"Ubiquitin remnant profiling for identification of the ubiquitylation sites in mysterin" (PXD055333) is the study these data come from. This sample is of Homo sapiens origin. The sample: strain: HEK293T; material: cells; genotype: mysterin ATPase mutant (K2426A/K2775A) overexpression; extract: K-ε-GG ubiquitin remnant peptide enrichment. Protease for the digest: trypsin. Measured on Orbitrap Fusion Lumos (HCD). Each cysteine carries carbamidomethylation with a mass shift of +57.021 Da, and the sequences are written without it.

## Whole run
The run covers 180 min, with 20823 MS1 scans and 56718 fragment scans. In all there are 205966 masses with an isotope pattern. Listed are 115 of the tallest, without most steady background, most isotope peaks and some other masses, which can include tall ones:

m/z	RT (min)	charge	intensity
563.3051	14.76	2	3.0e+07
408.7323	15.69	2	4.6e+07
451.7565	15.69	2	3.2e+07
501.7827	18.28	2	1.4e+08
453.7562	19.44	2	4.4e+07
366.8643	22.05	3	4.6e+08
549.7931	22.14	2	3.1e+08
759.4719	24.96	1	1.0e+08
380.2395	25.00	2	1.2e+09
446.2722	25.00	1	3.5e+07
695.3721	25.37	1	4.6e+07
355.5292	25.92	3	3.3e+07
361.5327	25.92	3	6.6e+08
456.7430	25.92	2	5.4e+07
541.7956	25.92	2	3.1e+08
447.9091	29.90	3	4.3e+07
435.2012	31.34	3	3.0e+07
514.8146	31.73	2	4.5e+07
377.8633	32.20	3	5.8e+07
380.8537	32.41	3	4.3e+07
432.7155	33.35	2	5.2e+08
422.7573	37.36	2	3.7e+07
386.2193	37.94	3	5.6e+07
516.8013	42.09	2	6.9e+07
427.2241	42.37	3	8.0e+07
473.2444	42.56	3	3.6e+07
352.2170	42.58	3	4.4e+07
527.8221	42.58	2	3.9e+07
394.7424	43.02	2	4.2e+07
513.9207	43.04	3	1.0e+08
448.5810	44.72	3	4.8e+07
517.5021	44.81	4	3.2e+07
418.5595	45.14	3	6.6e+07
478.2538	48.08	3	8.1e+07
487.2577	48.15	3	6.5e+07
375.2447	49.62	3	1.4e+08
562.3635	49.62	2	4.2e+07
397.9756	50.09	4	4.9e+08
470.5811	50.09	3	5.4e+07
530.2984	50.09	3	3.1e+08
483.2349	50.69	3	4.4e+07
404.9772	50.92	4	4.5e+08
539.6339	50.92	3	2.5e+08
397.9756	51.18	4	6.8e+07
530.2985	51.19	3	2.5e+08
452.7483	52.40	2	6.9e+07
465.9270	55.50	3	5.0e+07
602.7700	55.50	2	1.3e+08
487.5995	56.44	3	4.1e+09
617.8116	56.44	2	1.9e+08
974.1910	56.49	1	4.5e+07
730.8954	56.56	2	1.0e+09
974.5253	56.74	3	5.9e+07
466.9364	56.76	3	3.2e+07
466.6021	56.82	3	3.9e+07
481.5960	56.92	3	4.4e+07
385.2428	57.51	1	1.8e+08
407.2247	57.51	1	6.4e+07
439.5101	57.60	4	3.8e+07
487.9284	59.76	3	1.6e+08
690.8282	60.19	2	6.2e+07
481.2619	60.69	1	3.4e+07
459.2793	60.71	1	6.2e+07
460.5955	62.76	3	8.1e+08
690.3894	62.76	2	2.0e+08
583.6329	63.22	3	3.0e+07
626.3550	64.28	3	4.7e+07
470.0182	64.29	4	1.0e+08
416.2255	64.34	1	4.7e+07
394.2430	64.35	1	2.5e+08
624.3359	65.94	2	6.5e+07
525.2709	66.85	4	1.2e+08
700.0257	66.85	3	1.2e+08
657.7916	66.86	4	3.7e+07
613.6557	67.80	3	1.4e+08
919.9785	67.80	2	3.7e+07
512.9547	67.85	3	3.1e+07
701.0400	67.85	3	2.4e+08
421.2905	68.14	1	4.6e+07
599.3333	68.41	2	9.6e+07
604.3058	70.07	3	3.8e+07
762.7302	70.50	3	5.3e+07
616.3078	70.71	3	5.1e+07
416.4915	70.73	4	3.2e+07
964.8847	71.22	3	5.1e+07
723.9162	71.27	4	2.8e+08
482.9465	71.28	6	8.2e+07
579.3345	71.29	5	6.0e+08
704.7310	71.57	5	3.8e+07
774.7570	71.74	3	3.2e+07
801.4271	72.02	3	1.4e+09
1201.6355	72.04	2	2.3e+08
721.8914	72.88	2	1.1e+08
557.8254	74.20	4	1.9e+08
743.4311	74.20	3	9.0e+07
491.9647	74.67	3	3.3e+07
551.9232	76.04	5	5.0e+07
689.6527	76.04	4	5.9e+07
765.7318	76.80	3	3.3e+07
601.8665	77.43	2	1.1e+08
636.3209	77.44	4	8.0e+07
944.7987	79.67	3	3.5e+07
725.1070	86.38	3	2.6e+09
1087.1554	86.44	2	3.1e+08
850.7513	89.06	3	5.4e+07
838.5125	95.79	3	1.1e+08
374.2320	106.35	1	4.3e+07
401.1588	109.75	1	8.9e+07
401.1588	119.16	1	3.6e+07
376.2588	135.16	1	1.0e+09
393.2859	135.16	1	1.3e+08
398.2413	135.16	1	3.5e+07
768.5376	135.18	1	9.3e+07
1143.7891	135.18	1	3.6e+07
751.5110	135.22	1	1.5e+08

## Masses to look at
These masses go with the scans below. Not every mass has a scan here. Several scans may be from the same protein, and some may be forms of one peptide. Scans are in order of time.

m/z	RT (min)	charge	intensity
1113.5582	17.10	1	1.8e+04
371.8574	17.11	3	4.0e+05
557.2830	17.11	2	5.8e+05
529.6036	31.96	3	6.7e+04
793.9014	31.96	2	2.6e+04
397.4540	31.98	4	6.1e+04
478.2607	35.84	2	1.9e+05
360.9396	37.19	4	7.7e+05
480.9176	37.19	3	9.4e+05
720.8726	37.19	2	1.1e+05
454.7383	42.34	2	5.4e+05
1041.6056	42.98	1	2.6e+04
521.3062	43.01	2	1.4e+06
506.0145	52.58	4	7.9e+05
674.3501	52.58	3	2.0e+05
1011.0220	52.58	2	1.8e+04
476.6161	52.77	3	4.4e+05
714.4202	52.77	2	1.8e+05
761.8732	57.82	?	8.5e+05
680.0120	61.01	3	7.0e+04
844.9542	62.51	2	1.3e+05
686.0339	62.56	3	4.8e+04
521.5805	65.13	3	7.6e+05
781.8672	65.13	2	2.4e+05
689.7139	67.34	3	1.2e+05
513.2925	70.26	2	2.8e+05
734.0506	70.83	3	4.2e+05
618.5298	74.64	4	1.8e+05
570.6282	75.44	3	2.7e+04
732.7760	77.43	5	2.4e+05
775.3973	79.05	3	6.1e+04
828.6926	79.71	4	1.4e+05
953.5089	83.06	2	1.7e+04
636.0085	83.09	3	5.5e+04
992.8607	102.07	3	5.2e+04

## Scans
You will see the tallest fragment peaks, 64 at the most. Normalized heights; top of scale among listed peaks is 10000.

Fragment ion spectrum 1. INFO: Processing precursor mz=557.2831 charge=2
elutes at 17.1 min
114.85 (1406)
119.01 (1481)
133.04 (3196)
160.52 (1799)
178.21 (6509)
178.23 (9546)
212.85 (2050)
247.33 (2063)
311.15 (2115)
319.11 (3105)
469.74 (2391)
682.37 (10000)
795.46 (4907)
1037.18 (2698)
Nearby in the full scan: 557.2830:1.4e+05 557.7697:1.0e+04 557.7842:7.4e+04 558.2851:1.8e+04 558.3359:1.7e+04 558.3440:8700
Interpretation: TGCIGAK[GG]HR
Probability correct: 90%
Source protein: Large ribosomal subunit protein uL5 (RPL11, P62913)
Assignments:
114.85 (1406) <none>
119.01 (1481) <none>
133.04 (3196) <C(cam) immonium>
160.52 (1799) <none>
178.21 (6509) <none>
178.23 (9546) <none>
212.85 (2050) <none>
247.33 (2063) <none>
311.15 (2115) <none>
319.11 (3105) <b3>
469.74 (2391) <y7-NH3^2>
682.37 (10000) <y5>
795.46 (4907) <y6>
1037.18 (2698) <none>

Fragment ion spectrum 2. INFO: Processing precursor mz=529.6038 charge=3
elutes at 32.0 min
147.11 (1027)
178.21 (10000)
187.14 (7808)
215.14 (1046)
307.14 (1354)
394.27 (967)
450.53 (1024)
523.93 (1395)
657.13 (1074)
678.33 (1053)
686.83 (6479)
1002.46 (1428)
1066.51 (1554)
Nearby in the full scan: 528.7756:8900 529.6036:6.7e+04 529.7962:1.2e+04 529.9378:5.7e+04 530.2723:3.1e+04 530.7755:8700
Interpretation: TIK[GG]QTHSQELCK
Probability correct: 90%
Source protein: Kinesin-like protein KIF11 (KIF11, P52732)
Assignments:
147.11 (1027) <y1>
178.21 (10000) <none>
187.14 (7808) <a2>
215.14 (1046) <b2>
307.14 (1354) <y2>
394.27 (967) <none>
450.53 (1024) <none>
523.93 (1395) <parent-NH3^3>
657.13 (1074) <none>
678.33 (1053) <y10-NH3^2>
686.83 (6479) <y10^2>
1002.46 (1428) <y8>
1066.51 (1554) <none>

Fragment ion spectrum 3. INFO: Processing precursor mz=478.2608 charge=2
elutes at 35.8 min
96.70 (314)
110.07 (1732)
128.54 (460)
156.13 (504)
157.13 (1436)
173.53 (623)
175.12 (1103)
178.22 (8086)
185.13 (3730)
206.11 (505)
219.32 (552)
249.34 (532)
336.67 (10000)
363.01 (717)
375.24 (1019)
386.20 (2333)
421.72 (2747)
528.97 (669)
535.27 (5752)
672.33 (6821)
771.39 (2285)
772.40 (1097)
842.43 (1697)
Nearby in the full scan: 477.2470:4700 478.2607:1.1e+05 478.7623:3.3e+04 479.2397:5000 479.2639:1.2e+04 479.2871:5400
Interpretation: IAVHCTVR
Probability correct: 99%
Source protein: Large ribosomal subunit protein uL5 (RPL11, P62913)
Assignments:
96.70 (314) <none>
110.07 (1732) <H immonium>
128.54 (460) <none>
156.13 (504) <none>
157.13 (1436) <a2>
173.53 (623) <none>
175.12 (1103) <y1>
178.22 (8086) <none>
185.13 (3730) <b2>
206.11 (505) <none>
219.32 (552) <none>
249.34 (532) <none>
336.67 (10000) <y5^2>
363.01 (717) <none>
375.24 (1019) <y3>
386.20 (2333) <y6^2>
421.72 (2747) <y7^2>
528.97 (669) <none>
535.27 (5752) <y4>
672.33 (6821) <y5>
771.39 (2285) <y6>
772.40 (1097) <none>
842.43 (1697) <y7>

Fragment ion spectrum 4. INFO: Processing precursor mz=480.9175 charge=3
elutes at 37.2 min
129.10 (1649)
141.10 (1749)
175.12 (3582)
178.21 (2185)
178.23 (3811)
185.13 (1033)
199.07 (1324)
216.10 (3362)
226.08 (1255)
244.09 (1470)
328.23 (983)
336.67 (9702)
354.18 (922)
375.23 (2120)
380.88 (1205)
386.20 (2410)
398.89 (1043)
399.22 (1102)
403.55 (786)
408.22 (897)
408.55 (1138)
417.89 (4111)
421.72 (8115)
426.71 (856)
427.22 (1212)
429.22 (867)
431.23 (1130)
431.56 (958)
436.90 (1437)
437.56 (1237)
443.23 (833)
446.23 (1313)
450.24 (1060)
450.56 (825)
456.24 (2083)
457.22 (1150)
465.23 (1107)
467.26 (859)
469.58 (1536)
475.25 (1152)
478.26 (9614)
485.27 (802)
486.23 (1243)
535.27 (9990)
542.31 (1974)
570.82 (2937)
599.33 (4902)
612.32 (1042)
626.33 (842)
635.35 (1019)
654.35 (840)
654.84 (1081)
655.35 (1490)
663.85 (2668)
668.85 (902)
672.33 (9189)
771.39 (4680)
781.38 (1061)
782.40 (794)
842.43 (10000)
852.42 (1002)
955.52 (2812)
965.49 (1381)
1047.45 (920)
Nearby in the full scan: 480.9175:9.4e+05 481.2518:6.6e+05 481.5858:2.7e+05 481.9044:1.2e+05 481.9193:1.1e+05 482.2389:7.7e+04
Against scan 3, the neutral mass is about 485.22 Da heavier. Shared peaks include that scan's y3, y4, y5, y5^2, y6, y6^2, y7 and y7^2.
Interpretation: NEK[GG]IAVHCTVR
Probability correct: 99%
Source protein: Large ribosomal subunit protein uL5 (RPL11, P62913)
Assignments:
129.10 (1649) <none>
141.10 (1749) <none>
175.12 (3582) <y1>
178.21 (2185) <none>
178.23 (3811) <none>
185.13 (1033) <IA internal>
199.07 (1324) <none>
216.10 (3362) <a2>
226.08 (1255) <b2-H2O>
244.09 (1470) <b2>
328.23 (983) <none>
336.67 (9702) <y5^2>
354.18 (922) <none>
375.23 (2120) <y3>
380.88 (1205) <none>
386.20 (2410) <y6^2>
398.89 (1043) <none>
399.22 (1102) <none>
403.55 (786) <none>
408.22 (897) <none>
408.55 (1138) <none>
417.89 (4111) <none>
421.72 (8115) <y7^2>
426.71 (856) <none>
427.22 (1212) <none>
429.22 (867) <none>
431.23 (1130) <none>
431.56 (958) <none>
436.90 (1437) <none>
437.56 (1237) <none>
443.23 (833) <none>
446.23 (1313) <none>
450.24 (1060) <none>
450.56 (825) <none>
456.24 (2083) <none>
457.22 (1150) <none>
465.23 (1107) <none>
467.26 (859) <EK[GG]I-H2O internal>
469.58 (1536) <none>
475.25 (1152) <parent-NH3^3>
478.26 (9614) <y8^2>
485.27 (802) <EK[GG]I internal>
486.23 (1243) <b3>
535.27 (9990) <y4>
542.31 (1974) <none>
570.82 (2937) <none>
599.33 (4902) <y9^2>
612.32 (1042) <none>
626.33 (842) <none>
635.35 (1019) <none>
654.35 (840) <none>
654.84 (1081) <y10-H2O^2>
655.35 (1490) <y10-H2O^2 isotope>
663.85 (2668) <y10^2>
668.85 (902) <none>
672.33 (9189) <y5>
771.39 (4680) <y6>
781.38 (1061) <none>
782.40 (794) <none>
842.43 (10000) <y7>
852.42 (1002) <none>
955.52 (2812) <y8>
965.49 (1381) <none>
1047.45 (920) <none>

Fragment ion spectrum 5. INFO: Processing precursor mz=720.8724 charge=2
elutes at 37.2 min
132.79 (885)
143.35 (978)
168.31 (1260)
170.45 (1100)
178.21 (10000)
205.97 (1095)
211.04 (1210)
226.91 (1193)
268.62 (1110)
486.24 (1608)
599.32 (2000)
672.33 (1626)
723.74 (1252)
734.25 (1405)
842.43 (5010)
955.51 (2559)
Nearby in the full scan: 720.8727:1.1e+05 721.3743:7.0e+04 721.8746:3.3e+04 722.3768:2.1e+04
Same neutral mass as scan 4, at another charge and at about the same time. The peaks in common include scan 4's b3, y5, y7 and y8.
Interpretation: NEK[GG]IAVHCTVR
Probability correct: 90%
Source protein: Large ribosomal subunit protein uL5 (RPL11, P62913)
Assignments:
132.79 (885) <none>
143.35 (978) <none>
168.31 (1260) <none>
170.45 (1100) <none>
178.21 (10000) <none>
205.97 (1095) <none>
211.04 (1210) <none>
226.91 (1193) <none>
268.62 (1110) <none>
486.24 (1608) <b3>
599.32 (2000) <b4>
672.33 (1626) <y5>
723.74 (1252) <none>
734.25 (1405) <none>
842.43 (5010) <y7>
955.51 (2559) <y8>

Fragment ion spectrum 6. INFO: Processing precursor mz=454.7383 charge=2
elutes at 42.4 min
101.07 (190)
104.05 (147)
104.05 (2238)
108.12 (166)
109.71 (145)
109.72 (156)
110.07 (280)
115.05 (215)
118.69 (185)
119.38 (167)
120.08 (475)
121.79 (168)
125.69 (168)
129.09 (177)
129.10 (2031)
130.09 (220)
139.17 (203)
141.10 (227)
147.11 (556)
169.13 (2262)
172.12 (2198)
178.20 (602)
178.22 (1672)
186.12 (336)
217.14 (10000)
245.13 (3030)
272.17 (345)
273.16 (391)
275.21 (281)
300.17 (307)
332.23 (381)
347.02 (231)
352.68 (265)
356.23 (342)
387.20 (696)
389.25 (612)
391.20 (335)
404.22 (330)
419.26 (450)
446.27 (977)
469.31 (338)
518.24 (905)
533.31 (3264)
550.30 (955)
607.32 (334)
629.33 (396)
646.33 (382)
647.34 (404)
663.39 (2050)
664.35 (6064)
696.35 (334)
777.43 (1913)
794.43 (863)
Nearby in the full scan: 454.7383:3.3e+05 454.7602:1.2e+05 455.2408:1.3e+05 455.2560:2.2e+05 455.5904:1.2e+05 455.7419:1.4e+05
Interpretation: not identified

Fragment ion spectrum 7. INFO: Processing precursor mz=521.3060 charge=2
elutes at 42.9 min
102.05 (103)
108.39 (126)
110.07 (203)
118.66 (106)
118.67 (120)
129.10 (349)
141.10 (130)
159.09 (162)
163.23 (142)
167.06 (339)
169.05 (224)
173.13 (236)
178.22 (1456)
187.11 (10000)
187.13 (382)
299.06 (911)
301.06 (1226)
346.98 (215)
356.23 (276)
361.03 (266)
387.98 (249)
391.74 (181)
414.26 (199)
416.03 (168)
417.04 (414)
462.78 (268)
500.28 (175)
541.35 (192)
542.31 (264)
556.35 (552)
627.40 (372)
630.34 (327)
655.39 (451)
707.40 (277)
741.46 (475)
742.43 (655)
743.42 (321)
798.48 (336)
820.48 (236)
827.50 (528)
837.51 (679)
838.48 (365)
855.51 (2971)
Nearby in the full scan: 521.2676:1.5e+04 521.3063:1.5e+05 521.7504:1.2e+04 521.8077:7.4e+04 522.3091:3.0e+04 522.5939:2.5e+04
Interpretation: GK[GG]K[GG]LSLPA
Probability correct: 85%
Source protein: ER lumen protein-retaining receptor 2 (KDELR2, P33947) (or a close relative)
Assignments:
102.05 (103) <none>
108.39 (126) <none>
110.07 (203) <none>
118.66 (106) <none>
118.67 (120) <none>
129.10 (349) <none>
141.10 (130) <none>
159.09 (162) <none>
163.23 (142) <none>
167.06 (339) <none>
169.05 (224) <none>
173.13 (236) <none>
178.22 (1456) <none>
187.11 (10000) <y2>
187.13 (382) <none>
299.06 (911) <none>
301.06 (1226) <none>
346.98 (215) <none>
356.23 (276) <K[GG]L internal>
361.03 (266) <none>
387.98 (249) <none>
391.74 (181) <none>
414.26 (199) <none>
416.03 (168) <none>
417.04 (414) <none>
462.78 (268) <none>
500.28 (175) <none>
541.35 (192) <none>
542.31 (264) <b3>
556.35 (552) <K[GG]LSL internal>
627.40 (372) <a4>
630.34 (327) <none>
655.39 (451) <b4>
707.40 (277) <none>
741.46 (475) <none>
742.43 (655) <b5>
743.42 (321) <none>
798.48 (336) <none>
820.48 (236) <none>
827.50 (528) <none>
837.51 (679) <b6-H2O>
838.48 (365) <b6-NH3>
855.51 (2971) <b6>

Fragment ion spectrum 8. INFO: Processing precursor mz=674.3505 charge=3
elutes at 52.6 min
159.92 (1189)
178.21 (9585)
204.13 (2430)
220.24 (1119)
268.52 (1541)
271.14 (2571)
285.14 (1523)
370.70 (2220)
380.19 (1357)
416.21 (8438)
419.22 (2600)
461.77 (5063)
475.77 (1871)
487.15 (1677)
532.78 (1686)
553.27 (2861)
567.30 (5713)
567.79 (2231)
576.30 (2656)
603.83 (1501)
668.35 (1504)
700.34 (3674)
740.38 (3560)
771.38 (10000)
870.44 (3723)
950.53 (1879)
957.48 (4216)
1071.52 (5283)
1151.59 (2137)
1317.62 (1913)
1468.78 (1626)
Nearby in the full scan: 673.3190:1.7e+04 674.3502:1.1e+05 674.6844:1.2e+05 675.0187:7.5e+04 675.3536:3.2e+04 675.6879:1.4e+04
Interpretation: VK[GG]GHFGPINSVAFHPDGK
Probability correct: 99%
Source protein: Eukaryotic translation initiation factor 3 subunit I (EIF3I, Q13347)
Assignments:
159.92 (1189) <none>
178.21 (9585) <none>
204.13 (2430) <y2>
220.24 (1119) <none>
268.52 (1541) <none>
271.14 (2571) <none>
285.14 (1523) <none>
370.70 (2220) <b6^2>
380.19 (1357) <none>
416.21 (8438) <y4>
419.22 (2600) <b7^2>
461.77 (5063) <none>
475.77 (1871) <b8^2>
487.15 (1677) <none>
532.78 (1686) <b9^2>
553.27 (2861) <y5>
567.30 (5713) <b10-H2O^2>
567.79 (2231) <b10-NH3^2>
576.30 (2656) <b10^2>
603.83 (1501) <none>
668.35 (1504) <parent-H2O^3>
700.34 (3674) <y6>
740.38 (3560) <b6>
771.38 (10000) <y7>
870.44 (3723) <y8>
950.53 (1879) <b8>
957.48 (4216) <y9>
1071.52 (5283) <y10>
1151.59 (2137) <b10>
1317.62 (1913) <none>
1468.78 (1626) <b13>

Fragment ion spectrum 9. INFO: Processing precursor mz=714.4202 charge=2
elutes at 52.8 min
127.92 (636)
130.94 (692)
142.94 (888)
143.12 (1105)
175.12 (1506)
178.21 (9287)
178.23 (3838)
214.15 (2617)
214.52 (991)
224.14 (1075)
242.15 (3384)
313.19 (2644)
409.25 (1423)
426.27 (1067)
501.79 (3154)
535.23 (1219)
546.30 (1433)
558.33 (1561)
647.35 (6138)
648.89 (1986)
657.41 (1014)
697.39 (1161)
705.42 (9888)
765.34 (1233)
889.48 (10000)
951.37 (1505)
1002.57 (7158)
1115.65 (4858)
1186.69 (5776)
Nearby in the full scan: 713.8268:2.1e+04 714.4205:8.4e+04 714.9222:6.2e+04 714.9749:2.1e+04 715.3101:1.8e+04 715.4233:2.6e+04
Interpretation: QLALLK[GG]TNSAVR
Probability correct: 99%
Source protein: Eukaryotic translation initiation factor 3 subunit I (EIF3I, Q13347)
Assignments:
127.92 (636) <none>
130.94 (692) <none>
142.94 (888) <none>
143.12 (1105) <none>
175.12 (1506) <y1>
178.21 (9287) <none>
178.23 (3838) <none>
214.15 (2617) <a2>
214.52 (991) <none>
224.14 (1075) <b2-H2O>
242.15 (3384) <b2>
313.19 (2644) <b3>
409.25 (1423) <b4-NH3>
426.27 (1067) <b4>
501.79 (3154) <y8^2>
535.23 (1219) <none>
546.30 (1433) <y5>
558.33 (1561) <y9^2>
647.35 (6138) <y6>
648.89 (1986) <none>
657.41 (1014) <none>
697.39 (1161) <none>
705.42 (9888) <parent-H2O^2>
765.34 (1233) <none>
889.48 (10000) <y7>
951.37 (1505) <none>
1002.57 (7158) <y8>
1115.65 (4858) <y9>
1186.69 (5776) <y10>

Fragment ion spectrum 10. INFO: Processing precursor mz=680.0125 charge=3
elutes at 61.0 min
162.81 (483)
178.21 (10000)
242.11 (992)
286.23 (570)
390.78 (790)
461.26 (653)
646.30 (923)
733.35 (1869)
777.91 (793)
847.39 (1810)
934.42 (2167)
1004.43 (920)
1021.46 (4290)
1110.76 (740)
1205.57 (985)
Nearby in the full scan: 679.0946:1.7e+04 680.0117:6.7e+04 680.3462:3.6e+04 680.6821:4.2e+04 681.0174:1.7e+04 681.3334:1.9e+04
Interpretation: ASTLAK[GG]FALSSNSQDEVR
Probability correct: 90%
Source protein: 3-hydroxy-3-methylglutaryl-coenzyme A reductase (HMGCR, P04035)
Assignments:
162.81 (483) <none>
178.21 (10000) <none>
242.11 (992) <b3-H2O>
286.23 (570) <none>
390.78 (790) <none>
461.26 (653) <none>
646.30 (923) <none>
733.35 (1869) <y6>
777.91 (793) <none>
847.39 (1810) <y7>
934.42 (2167) <y8>
1004.43 (920) <y9-NH3>
1021.46 (4290) <y9>
1110.76 (740) <none>
1205.57 (985) <y11>

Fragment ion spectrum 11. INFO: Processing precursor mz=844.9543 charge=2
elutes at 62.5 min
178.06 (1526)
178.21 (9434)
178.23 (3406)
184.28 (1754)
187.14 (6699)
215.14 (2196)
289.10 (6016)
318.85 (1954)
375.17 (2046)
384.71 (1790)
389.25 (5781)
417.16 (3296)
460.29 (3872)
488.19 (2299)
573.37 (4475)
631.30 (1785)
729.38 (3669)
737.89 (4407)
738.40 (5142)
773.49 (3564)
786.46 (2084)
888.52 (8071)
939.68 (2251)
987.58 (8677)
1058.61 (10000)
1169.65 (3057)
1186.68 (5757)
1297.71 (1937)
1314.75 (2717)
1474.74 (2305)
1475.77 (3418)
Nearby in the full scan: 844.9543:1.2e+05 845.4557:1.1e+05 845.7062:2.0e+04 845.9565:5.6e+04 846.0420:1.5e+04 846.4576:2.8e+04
Interpretation: EMK[GG]QATDLKAAQLK
Probability correct: 60%
Source protein: G patch domain-containing protein 1 (GPATCH1, Q9BRR8), if the peptide is right
Assignments:
178.06 (1526) <none>
178.21 (9434) <none>
178.23 (3406) <none>
184.28 (1754) <none>
187.14 (6699) <none>
215.14 (2196) <none>
289.10 (6016) <none>
318.85 (1954) <none>
375.17 (2046) <none>
384.71 (1790) <none>
389.25 (5781) <none>
417.16 (3296) <none>
460.29 (3872) <none>
488.19 (2299) <none>
573.37 (4475) <none>
631.30 (1785) <b4>
729.38 (3669) <none>
737.89 (4407) <none>
738.40 (5142) <none>
773.49 (3564) <none>
786.46 (2084) <none>
888.52 (8071) <none>
939.68 (2251) <none>
987.58 (8677) <y9>
1058.61 (10000) <y10>
1169.65 (3057) <y11-NH3>
1186.68 (5757) <y11>
1297.71 (1937) <none>
1314.75 (2717) <none>
1474.74 (2305) <none>
1475.77 (3418) <none>

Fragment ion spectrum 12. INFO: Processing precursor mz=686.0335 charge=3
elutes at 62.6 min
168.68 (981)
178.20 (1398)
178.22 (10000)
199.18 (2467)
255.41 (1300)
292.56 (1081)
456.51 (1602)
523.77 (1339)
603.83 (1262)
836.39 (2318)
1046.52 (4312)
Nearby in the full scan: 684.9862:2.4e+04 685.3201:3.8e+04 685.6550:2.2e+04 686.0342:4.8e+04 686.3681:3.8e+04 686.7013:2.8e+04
Interpretation: IINAVEK[GG]QPLSSNMIER
Probability correct: 60%
Source protein: DNA polymerase epsilon subunit 2 (POLE2, P56282), if the peptide is right
Assignments:
168.68 (981) <none>
178.20 (1398) <none>
178.22 (10000) <none>
199.18 (2467) <a2>
255.41 (1300) <none>
292.56 (1081) <none>
456.51 (1602) <none>
523.77 (1339) <y9^2>
603.83 (1262) <none>
836.39 (2318) <y7>
1046.52 (4312) <y9>

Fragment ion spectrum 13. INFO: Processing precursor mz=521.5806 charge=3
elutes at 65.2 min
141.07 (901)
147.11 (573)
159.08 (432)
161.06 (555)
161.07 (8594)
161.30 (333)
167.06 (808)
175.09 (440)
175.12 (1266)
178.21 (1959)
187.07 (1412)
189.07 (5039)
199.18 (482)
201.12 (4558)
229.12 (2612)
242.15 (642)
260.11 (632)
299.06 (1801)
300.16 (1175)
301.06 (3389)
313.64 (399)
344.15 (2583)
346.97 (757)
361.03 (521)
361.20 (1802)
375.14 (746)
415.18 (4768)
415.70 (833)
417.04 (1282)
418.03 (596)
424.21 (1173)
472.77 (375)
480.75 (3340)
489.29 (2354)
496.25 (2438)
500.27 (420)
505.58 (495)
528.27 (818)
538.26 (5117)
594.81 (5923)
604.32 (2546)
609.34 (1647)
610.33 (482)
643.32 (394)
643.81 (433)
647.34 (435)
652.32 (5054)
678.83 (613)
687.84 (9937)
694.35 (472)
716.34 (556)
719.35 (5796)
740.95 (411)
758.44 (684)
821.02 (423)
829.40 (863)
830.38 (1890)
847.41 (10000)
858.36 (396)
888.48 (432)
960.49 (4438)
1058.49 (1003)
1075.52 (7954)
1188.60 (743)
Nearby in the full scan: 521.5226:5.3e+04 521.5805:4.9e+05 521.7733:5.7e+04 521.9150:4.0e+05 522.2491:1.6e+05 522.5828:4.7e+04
Interpretation: GMADIDIQDDKWR
Probability correct: 99%
Source protein: Rho GTPase-activating protein 21 (ARHGAP21, Q5T5U3)
Assignments:
141.07 (901) <none>
147.11 (573) <none>
159.08 (432) <AD-CO internal>
161.06 (555) <none>
161.07 (8594) <a2>
161.30 (333) <none>
167.06 (808) <none>
175.09 (440) <none>
175.12 (1266) <y1>
178.21 (1959) <none>
187.07 (1412) <AD internal>
189.07 (5039) <b2>
199.18 (482) <none>
201.12 (4558) <DI-CO internal>
229.12 (2612) <DI internal>
242.15 (642) <IQ internal>
260.11 (632) <b3>
299.06 (1801) <none>
300.16 (1175) <ADI internal>
301.06 (3389) <none>
313.64 (399) <none>
344.15 (2583) <DID internal>
346.97 (757) <none>
361.03 (521) <none>
361.20 (1802) <y2>
375.14 (746) <b4>
415.18 (4768) <ADID internal>
415.70 (833) <none>
417.04 (1282) <none>
418.03 (596) <none>
424.21 (1173) <y6^2>
472.77 (375) <none>
480.75 (3340) <y7^2>
489.29 (2354) <y3>
496.25 (2438) <none>
500.27 (420) <none>
505.58 (495) <none>
528.27 (818) <none>
538.26 (5117) <y8^2>
594.81 (5923) <y9^2>
604.32 (2546) <y4>
609.34 (1647) <none>
610.33 (482) <none>
643.32 (394) <y10-H2O^2>
643.81 (433) <none>
647.34 (435) <none>
652.32 (5054) <y10^2>
678.83 (613) <y11-H2O^2>
687.84 (9937) <y11^2>
694.35 (472) <none>
716.34 (556) <none>
719.35 (5796) <y5>
740.95 (411) <none>
758.44 (684) <none>
821.02 (423) <none>
829.40 (863) <y6-H2O>
830.38 (1890) <y6-NH3>
847.41 (10000) <y6>
858.36 (396) <none>
888.48 (432) <none>
960.49 (4438) <y7>
1058.49 (1003) <y8-NH3>
1075.52 (7954) <y8>
1188.60 (743) <y9>

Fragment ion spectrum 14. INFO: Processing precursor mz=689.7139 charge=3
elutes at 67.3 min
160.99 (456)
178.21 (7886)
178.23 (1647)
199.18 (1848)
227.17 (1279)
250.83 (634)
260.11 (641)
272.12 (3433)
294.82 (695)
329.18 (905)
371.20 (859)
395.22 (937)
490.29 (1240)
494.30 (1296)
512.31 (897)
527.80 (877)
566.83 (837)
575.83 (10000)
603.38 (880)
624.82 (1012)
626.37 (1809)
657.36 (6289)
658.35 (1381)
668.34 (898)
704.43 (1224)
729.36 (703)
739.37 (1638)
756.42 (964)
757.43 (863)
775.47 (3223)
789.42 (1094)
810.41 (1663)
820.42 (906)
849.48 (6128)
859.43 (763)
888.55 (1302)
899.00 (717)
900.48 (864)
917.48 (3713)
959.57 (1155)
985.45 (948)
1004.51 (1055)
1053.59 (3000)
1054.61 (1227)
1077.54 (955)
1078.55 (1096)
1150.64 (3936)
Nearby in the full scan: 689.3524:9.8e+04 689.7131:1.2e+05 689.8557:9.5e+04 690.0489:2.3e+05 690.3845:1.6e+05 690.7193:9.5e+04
Interpretation: unknown

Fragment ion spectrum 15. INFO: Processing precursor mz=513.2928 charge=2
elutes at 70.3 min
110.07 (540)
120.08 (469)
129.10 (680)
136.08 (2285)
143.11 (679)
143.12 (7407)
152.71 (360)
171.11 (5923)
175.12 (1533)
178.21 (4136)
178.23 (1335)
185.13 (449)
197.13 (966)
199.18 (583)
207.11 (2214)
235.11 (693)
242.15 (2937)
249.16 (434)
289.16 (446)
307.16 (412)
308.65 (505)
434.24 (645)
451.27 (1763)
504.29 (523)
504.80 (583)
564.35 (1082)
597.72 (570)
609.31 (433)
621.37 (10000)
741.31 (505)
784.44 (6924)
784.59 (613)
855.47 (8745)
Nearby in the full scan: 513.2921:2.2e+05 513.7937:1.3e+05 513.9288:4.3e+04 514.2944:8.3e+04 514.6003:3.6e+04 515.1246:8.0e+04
Interpretation: GLAYGLYLR
Probability correct: 99%
Source protein: PITH domain-containing protein 1 (PITHD1, Q9GZP4)
Assignments:
110.07 (540) <none>
120.08 (469) <none>
129.10 (680) <none>
136.08 (2285) <Y immonium>
143.11 (679) <none>
143.12 (7407) <a2>
152.71 (360) <none>
171.11 (5923) <b2>
175.12 (1533) <y1>
178.21 (4136) <none>
178.23 (1335) <none>
185.13 (449) <LA internal>
197.13 (966) <none>
199.18 (583) <none>
207.11 (2214) <AY-CO internal>
235.11 (693) <AY internal>
242.15 (2937) <b3>
249.16 (434) <none>
289.16 (446) <none>
307.16 (412) <none>
308.65 (505) <none>
434.24 (645) <y3-NH3>
451.27 (1763) <y3>
504.29 (523) <parent-H2O^2>
504.80 (583) <none>
564.35 (1082) <y4>
597.72 (570) <none>
609.31 (433) <none>
621.37 (10000) <y5>
741.31 (505) <none>
784.44 (6924) <y6>
784.59 (613) <none>
855.47 (8745) <y7>

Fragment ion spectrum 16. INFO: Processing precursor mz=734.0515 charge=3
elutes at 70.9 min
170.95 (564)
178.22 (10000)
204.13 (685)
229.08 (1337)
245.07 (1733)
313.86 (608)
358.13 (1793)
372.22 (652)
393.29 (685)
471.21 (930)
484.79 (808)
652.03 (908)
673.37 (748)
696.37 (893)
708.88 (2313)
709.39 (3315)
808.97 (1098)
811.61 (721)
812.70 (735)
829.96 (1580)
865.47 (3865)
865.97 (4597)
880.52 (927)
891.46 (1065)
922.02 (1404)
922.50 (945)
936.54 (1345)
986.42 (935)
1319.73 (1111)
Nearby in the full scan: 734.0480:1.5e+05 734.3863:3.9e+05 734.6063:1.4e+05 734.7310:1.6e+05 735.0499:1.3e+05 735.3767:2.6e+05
Interpretation: [Acetyl]-ADEIAK[GG]AQVARPGGDTIFGK
Probability correct: 90%
Source protein: Adenosine 5'-monophosphoramidase HINT1 (HINT1, P49773)
Assignments:
170.95 (564) <none>
178.22 (10000) <none>
204.13 (685) <y2>
229.08 (1337) <b2>
245.07 (1733) <none>
313.86 (608) <none>
358.13 (1793) <b3>
372.22 (652) <none>
393.29 (685) <none>
471.21 (930) <b4>
484.79 (808) <none>
652.03 (908) <none>
673.37 (748) <y13^2>
696.37 (893) <y19^3>
708.88 (2313) <y14^2>
709.39 (3315) <y14^2 isotope>
808.97 (1098) <none>
811.61 (721) <none>
812.70 (735) <none>
829.96 (1580) <y15^2>
865.47 (3865) <y16^2>
865.97 (4597) <y16^2 isotope>
880.52 (927) <none>
891.46 (1065) <y9>
922.02 (1404) <y17^2>
922.50 (945) <none>
936.54 (1345) <none>
986.42 (935) <none>
1319.73 (1111) <none>

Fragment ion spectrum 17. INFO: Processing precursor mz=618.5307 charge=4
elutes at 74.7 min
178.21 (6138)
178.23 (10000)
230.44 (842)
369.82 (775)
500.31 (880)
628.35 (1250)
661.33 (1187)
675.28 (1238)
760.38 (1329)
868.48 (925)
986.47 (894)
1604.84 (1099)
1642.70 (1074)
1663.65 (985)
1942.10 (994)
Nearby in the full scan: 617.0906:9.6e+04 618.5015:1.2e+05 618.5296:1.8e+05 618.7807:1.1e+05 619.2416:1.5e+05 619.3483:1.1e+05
Interpretation: HDKYMADMDELFSQVDEK[GG]R
Probability correct: 60%
Source protein: E3 ubiquitin-protein ligase CHIP (STUB1, Q9UNE7), if the peptide is right
Assignments:
178.21 (6138) <none>
178.23 (10000) <none>
230.44 (842) <none>
369.82 (775) <none>
500.31 (880) <none>
628.35 (1250) <none>
661.33 (1187) <y4>
675.28 (1238) <b5>
760.38 (1329) <y5>
868.48 (925) <none>
986.47 (894) <none>
1604.84 (1099) <none>
1642.70 (1074) <none>
1663.65 (985) <none>
1942.10 (994) <none>

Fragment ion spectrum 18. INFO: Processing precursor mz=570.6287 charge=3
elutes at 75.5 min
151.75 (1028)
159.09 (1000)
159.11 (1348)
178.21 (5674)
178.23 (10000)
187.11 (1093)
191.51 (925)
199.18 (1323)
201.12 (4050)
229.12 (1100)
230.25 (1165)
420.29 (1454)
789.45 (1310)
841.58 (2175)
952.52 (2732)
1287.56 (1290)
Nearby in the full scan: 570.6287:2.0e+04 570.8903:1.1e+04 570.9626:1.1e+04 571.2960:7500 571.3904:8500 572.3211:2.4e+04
Interpretation: DLTGELEYATK[GG]ISR
Probability correct: 60%
Source protein: PITH domain-containing protein 1 (PITHD1, Q9GZP4), if the peptide is right
Assignments:
151.75 (1028) <none>
159.09 (1000) <none>
159.11 (1348) <none>
178.21 (5674) <none>
178.23 (10000) <none>
187.11 (1093) <none>
191.51 (925) <none>
199.18 (1323) <none>
201.12 (4050) <a2>
229.12 (1100) <b2>
230.25 (1165) <none>
420.29 (1454) <none>
789.45 (1310) <y6>
841.58 (2175) <none>
952.52 (2732) <y7>
1287.56 (1290) <none>

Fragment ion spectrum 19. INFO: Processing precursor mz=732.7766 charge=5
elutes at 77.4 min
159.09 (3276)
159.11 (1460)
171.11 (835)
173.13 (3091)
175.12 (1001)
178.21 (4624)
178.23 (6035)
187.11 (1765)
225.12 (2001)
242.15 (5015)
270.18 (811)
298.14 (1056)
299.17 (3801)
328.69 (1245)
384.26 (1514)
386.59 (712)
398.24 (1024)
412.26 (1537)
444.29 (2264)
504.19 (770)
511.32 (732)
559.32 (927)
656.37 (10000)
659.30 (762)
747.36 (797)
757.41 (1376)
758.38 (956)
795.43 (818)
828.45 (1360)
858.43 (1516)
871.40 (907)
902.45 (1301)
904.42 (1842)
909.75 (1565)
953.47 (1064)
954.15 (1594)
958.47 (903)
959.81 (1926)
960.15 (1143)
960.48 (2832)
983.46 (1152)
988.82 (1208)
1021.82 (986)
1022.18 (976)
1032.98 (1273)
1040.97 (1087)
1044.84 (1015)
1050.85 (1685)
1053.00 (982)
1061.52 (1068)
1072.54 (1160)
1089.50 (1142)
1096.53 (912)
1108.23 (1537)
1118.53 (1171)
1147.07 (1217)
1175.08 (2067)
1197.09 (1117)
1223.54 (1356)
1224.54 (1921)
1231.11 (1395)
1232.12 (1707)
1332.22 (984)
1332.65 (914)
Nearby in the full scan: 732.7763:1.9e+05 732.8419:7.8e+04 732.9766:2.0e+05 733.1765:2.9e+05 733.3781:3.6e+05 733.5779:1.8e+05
Interpretation: unknown

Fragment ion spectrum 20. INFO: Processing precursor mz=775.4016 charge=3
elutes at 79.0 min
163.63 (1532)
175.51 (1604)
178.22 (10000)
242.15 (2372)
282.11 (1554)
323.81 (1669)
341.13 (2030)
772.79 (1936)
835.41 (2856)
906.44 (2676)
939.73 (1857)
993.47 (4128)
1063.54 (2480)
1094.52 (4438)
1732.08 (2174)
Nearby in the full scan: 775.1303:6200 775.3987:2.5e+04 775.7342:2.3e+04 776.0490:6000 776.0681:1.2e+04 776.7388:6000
Interpretation: LQLVK[GG]EEYITSALESTEEK
Probability correct: 90%
Source protein: Kinesin-like protein KIF11 (KIF11, P52732)
Assignments:
163.63 (1532) <none>
175.51 (1604) <none>
178.22 (10000) <none>
242.15 (2372) <b2>
282.11 (1554) <none>
323.81 (1669) <none>
341.13 (2030) <none>
772.79 (1936) <none>
835.41 (2856) <y7>
906.44 (2676) <y8>
939.73 (1857) <none>
993.47 (4128) <y9>
1063.54 (2480) <none>
1094.52 (4438) <y10>
1732.08 (2174) <none>

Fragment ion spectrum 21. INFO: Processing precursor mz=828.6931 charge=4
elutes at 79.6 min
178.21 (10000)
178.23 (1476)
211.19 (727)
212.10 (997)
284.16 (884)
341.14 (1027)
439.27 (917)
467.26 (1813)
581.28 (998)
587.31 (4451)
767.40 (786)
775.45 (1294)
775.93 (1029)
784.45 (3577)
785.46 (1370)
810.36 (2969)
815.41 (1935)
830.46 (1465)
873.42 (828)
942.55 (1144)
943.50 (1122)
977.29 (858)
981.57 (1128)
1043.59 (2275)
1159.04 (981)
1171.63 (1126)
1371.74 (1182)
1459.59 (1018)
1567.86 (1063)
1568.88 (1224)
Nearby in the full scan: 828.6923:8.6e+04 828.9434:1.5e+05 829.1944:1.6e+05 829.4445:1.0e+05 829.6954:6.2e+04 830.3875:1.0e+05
Interpretation: AGAGPLPSSESKYEIASVPVSLQTLK[GG]PVTDR
Probability correct: 60%
Source protein: WD repeat-containing protein WRAP73 (WRAP73, Q9P2S5), if the peptide is right
Assignments:
178.21 (10000) <none>
178.23 (1476) <none>
211.19 (727) <none>
212.10 (997) <none>
284.16 (884) <SVP internal>
341.14 (1027) <none>
439.27 (917) <a6>
467.26 (1813) <b6>
581.28 (998) <none>
587.31 (4451) <y5>
767.40 (786) <none>
775.45 (1294) <y13-H2O^2>
775.93 (1029) <y13-NH3^2>
784.45 (3577) <y13^2>
785.46 (1370) <none>
810.36 (2969) <none>
815.41 (1935) <none>
830.46 (1465) <none>
873.42 (828) <none>
942.55 (1144) <y7>
943.50 (1122) <none>
977.29 (858) <none>
981.57 (1128) <none>
1043.59 (2275) <y8>
1159.04 (981) <none>
1171.63 (1126) <y9>
1371.74 (1182) <y11>
1459.59 (1018) <none>
1567.86 (1063) <y13>
1568.88 (1224) <none>

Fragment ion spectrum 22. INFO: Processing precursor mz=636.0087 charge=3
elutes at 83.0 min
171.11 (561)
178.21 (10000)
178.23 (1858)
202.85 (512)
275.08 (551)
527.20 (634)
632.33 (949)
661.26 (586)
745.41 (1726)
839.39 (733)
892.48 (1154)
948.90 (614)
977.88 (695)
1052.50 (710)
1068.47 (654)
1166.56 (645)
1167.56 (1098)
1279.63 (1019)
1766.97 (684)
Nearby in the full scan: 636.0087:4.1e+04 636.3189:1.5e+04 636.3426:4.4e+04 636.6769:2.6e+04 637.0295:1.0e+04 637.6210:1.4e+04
Interpretation: IGLTK[GG]LNCFLEQDLK
Probability correct: 99%
Source protein: Kinesin-like protein KIF11 (KIF11, P52732)
Assignments:
171.11 (561) <b2>
178.21 (10000) <none>
178.23 (1858) <none>
202.85 (512) <none>
275.08 (551) <none>
527.20 (634) <none>
632.33 (949) <y5>
661.26 (586) <none>
745.41 (1726) <y6>
839.39 (733) <none>
892.48 (1154) <y7>
948.90 (614) <none>
977.88 (695) <none>
1052.50 (710) <y8>
1068.47 (654) <none>
1166.56 (645) <y9>
1167.56 (1098) <none>
1279.63 (1019) <y10>
1766.97 (684) <none>

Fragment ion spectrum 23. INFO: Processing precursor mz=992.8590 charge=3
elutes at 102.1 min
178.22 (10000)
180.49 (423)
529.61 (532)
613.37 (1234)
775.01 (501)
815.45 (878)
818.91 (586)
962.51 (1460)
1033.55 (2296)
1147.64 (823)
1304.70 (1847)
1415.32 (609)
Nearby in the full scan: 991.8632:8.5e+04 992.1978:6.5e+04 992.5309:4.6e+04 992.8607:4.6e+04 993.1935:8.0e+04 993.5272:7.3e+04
Interpretation: LASK[GG]GTGAGEFQGQLLGTIAFMAPEVLR
Probability correct: 60%
Source protein: Mitogen-activated protein kinase kinase kinase 1 (MAP3K1, Q13233), if the peptide is right
Assignments:
178.22 (10000) <none>
180.49 (423) <none>
529.61 (532) <none>
613.37 (1234) <y5>
775.01 (501) <none>
815.45 (878) <y7>
818.91 (586) <none>
962.51 (1460) <y8>
1033.55 (2296) <y9>
1147.64 (823) <none>
1304.70 (1847) <y12>
1415.32 (609) <none>

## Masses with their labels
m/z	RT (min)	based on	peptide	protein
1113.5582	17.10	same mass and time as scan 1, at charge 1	TGCIGAK[GG]HR	RPL11
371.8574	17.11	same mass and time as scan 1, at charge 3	TGCIGAK[GG]HR	RPL11
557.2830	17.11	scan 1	TGCIGAK[GG]HR	RPL11
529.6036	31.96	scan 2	TIK[GG]QTHSQELCK	KIF11
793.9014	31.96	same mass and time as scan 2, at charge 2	TIK[GG]QTHSQELCK	KIF11
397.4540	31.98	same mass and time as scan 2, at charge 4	TIK[GG]QTHSQELCK	KIF11
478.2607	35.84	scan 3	IAVHCTVR	RPL11
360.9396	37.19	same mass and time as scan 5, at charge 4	NEK[GG]IAVHCTVR	RPL11
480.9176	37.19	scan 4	NEK[GG]IAVHCTVR	RPL11
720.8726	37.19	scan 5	NEK[GG]IAVHCTVR	RPL11
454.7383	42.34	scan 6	unassigned	-
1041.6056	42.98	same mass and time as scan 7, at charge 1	GK[GG]K[GG]LSLPA	KDELR2 (or a close relative)
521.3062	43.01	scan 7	GK[GG]K[GG]LSLPA	KDELR2 (or a close relative)
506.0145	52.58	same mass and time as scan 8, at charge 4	VK[GG]GHFGPINSVAFHPDGK	EIF3I
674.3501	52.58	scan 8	VK[GG]GHFGPINSVAFHPDGK	EIF3I
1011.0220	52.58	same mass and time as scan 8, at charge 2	VK[GG]GHFGPINSVAFHPDGK	EIF3I
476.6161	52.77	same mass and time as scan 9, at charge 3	QLALLK[GG]TNSAVR	EIF3I
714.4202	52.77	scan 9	QLALLK[GG]TNSAVR	EIF3I
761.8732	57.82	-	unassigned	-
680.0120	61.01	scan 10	ASTLAK[GG]FALSSNSQDEVR	HMGCR
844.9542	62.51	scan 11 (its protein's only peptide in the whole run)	EMK[GG]QATDLKAAQLK (uncertain)	GPATCH1, if the peptide is right (rests on one peptide)
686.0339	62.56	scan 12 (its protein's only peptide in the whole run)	IINAVEK[GG]QPLSSNMIER (uncertain)	POLE2, if the peptide is right (rests on one peptide)
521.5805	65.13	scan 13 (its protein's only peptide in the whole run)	GMADIDIQDDKWR	ARHGAP21 (rests on one peptide)
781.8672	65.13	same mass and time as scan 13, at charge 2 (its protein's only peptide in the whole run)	GMADIDIQDDKWR	ARHGAP21 (rests on one peptide)
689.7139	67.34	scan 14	unassigned	-
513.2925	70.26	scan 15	GLAYGLYLR	PITHD1
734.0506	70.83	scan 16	[Acetyl]-ADEIAK[GG]AQVARPGGDTIFGK	HINT1
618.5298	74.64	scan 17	HDKYMADMDELFSQVDEK[GG]R (uncertain)	STUB1, if the peptide is right
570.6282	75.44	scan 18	DLTGELEYATK[GG]ISR (uncertain)	PITHD1, if the peptide is right
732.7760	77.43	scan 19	unassigned	-
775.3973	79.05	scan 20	LQLVK[GG]EEYITSALESTEEK	KIF11
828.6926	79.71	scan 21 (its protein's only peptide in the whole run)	AGAGPLPSSESKYEIASVPVSLQTLK[GG]PVTDR (uncertain)	WRAP73, if the peptide is right (rests on one peptide)
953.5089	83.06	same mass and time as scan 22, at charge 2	IGLTK[GG]LNCFLEQDLK	KIF11
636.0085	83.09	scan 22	IGLTK[GG]LNCFLEQDLK	KIF11
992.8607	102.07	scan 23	LASK[GG]GTGAGEFQGQLLGTIAFMAPEVLR (uncertain)	MAP3K1, if the peptide is right

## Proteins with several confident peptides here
- Scans 1, 3, 4 and 5: 3 peptides of Large ribosomal subunit protein uL5 (RPL11, P62913). These scans cover residues 65-75 and 148-156 of its 178 residues.
- Scans 2, 20 and 22: 3 peptides of Kinesin-like protein KIF11 (KIF11, P52732). These scans cover residues 473-491, 713-724 and 904-918 of its 1056 residues.
- Scans 8 and 9: 2 peptides of Eukaryotic translation initiation factor 3 subunit I (EIF3I, Q13347). These scans cover residues 86-97 and 281-298 of its 325 residues.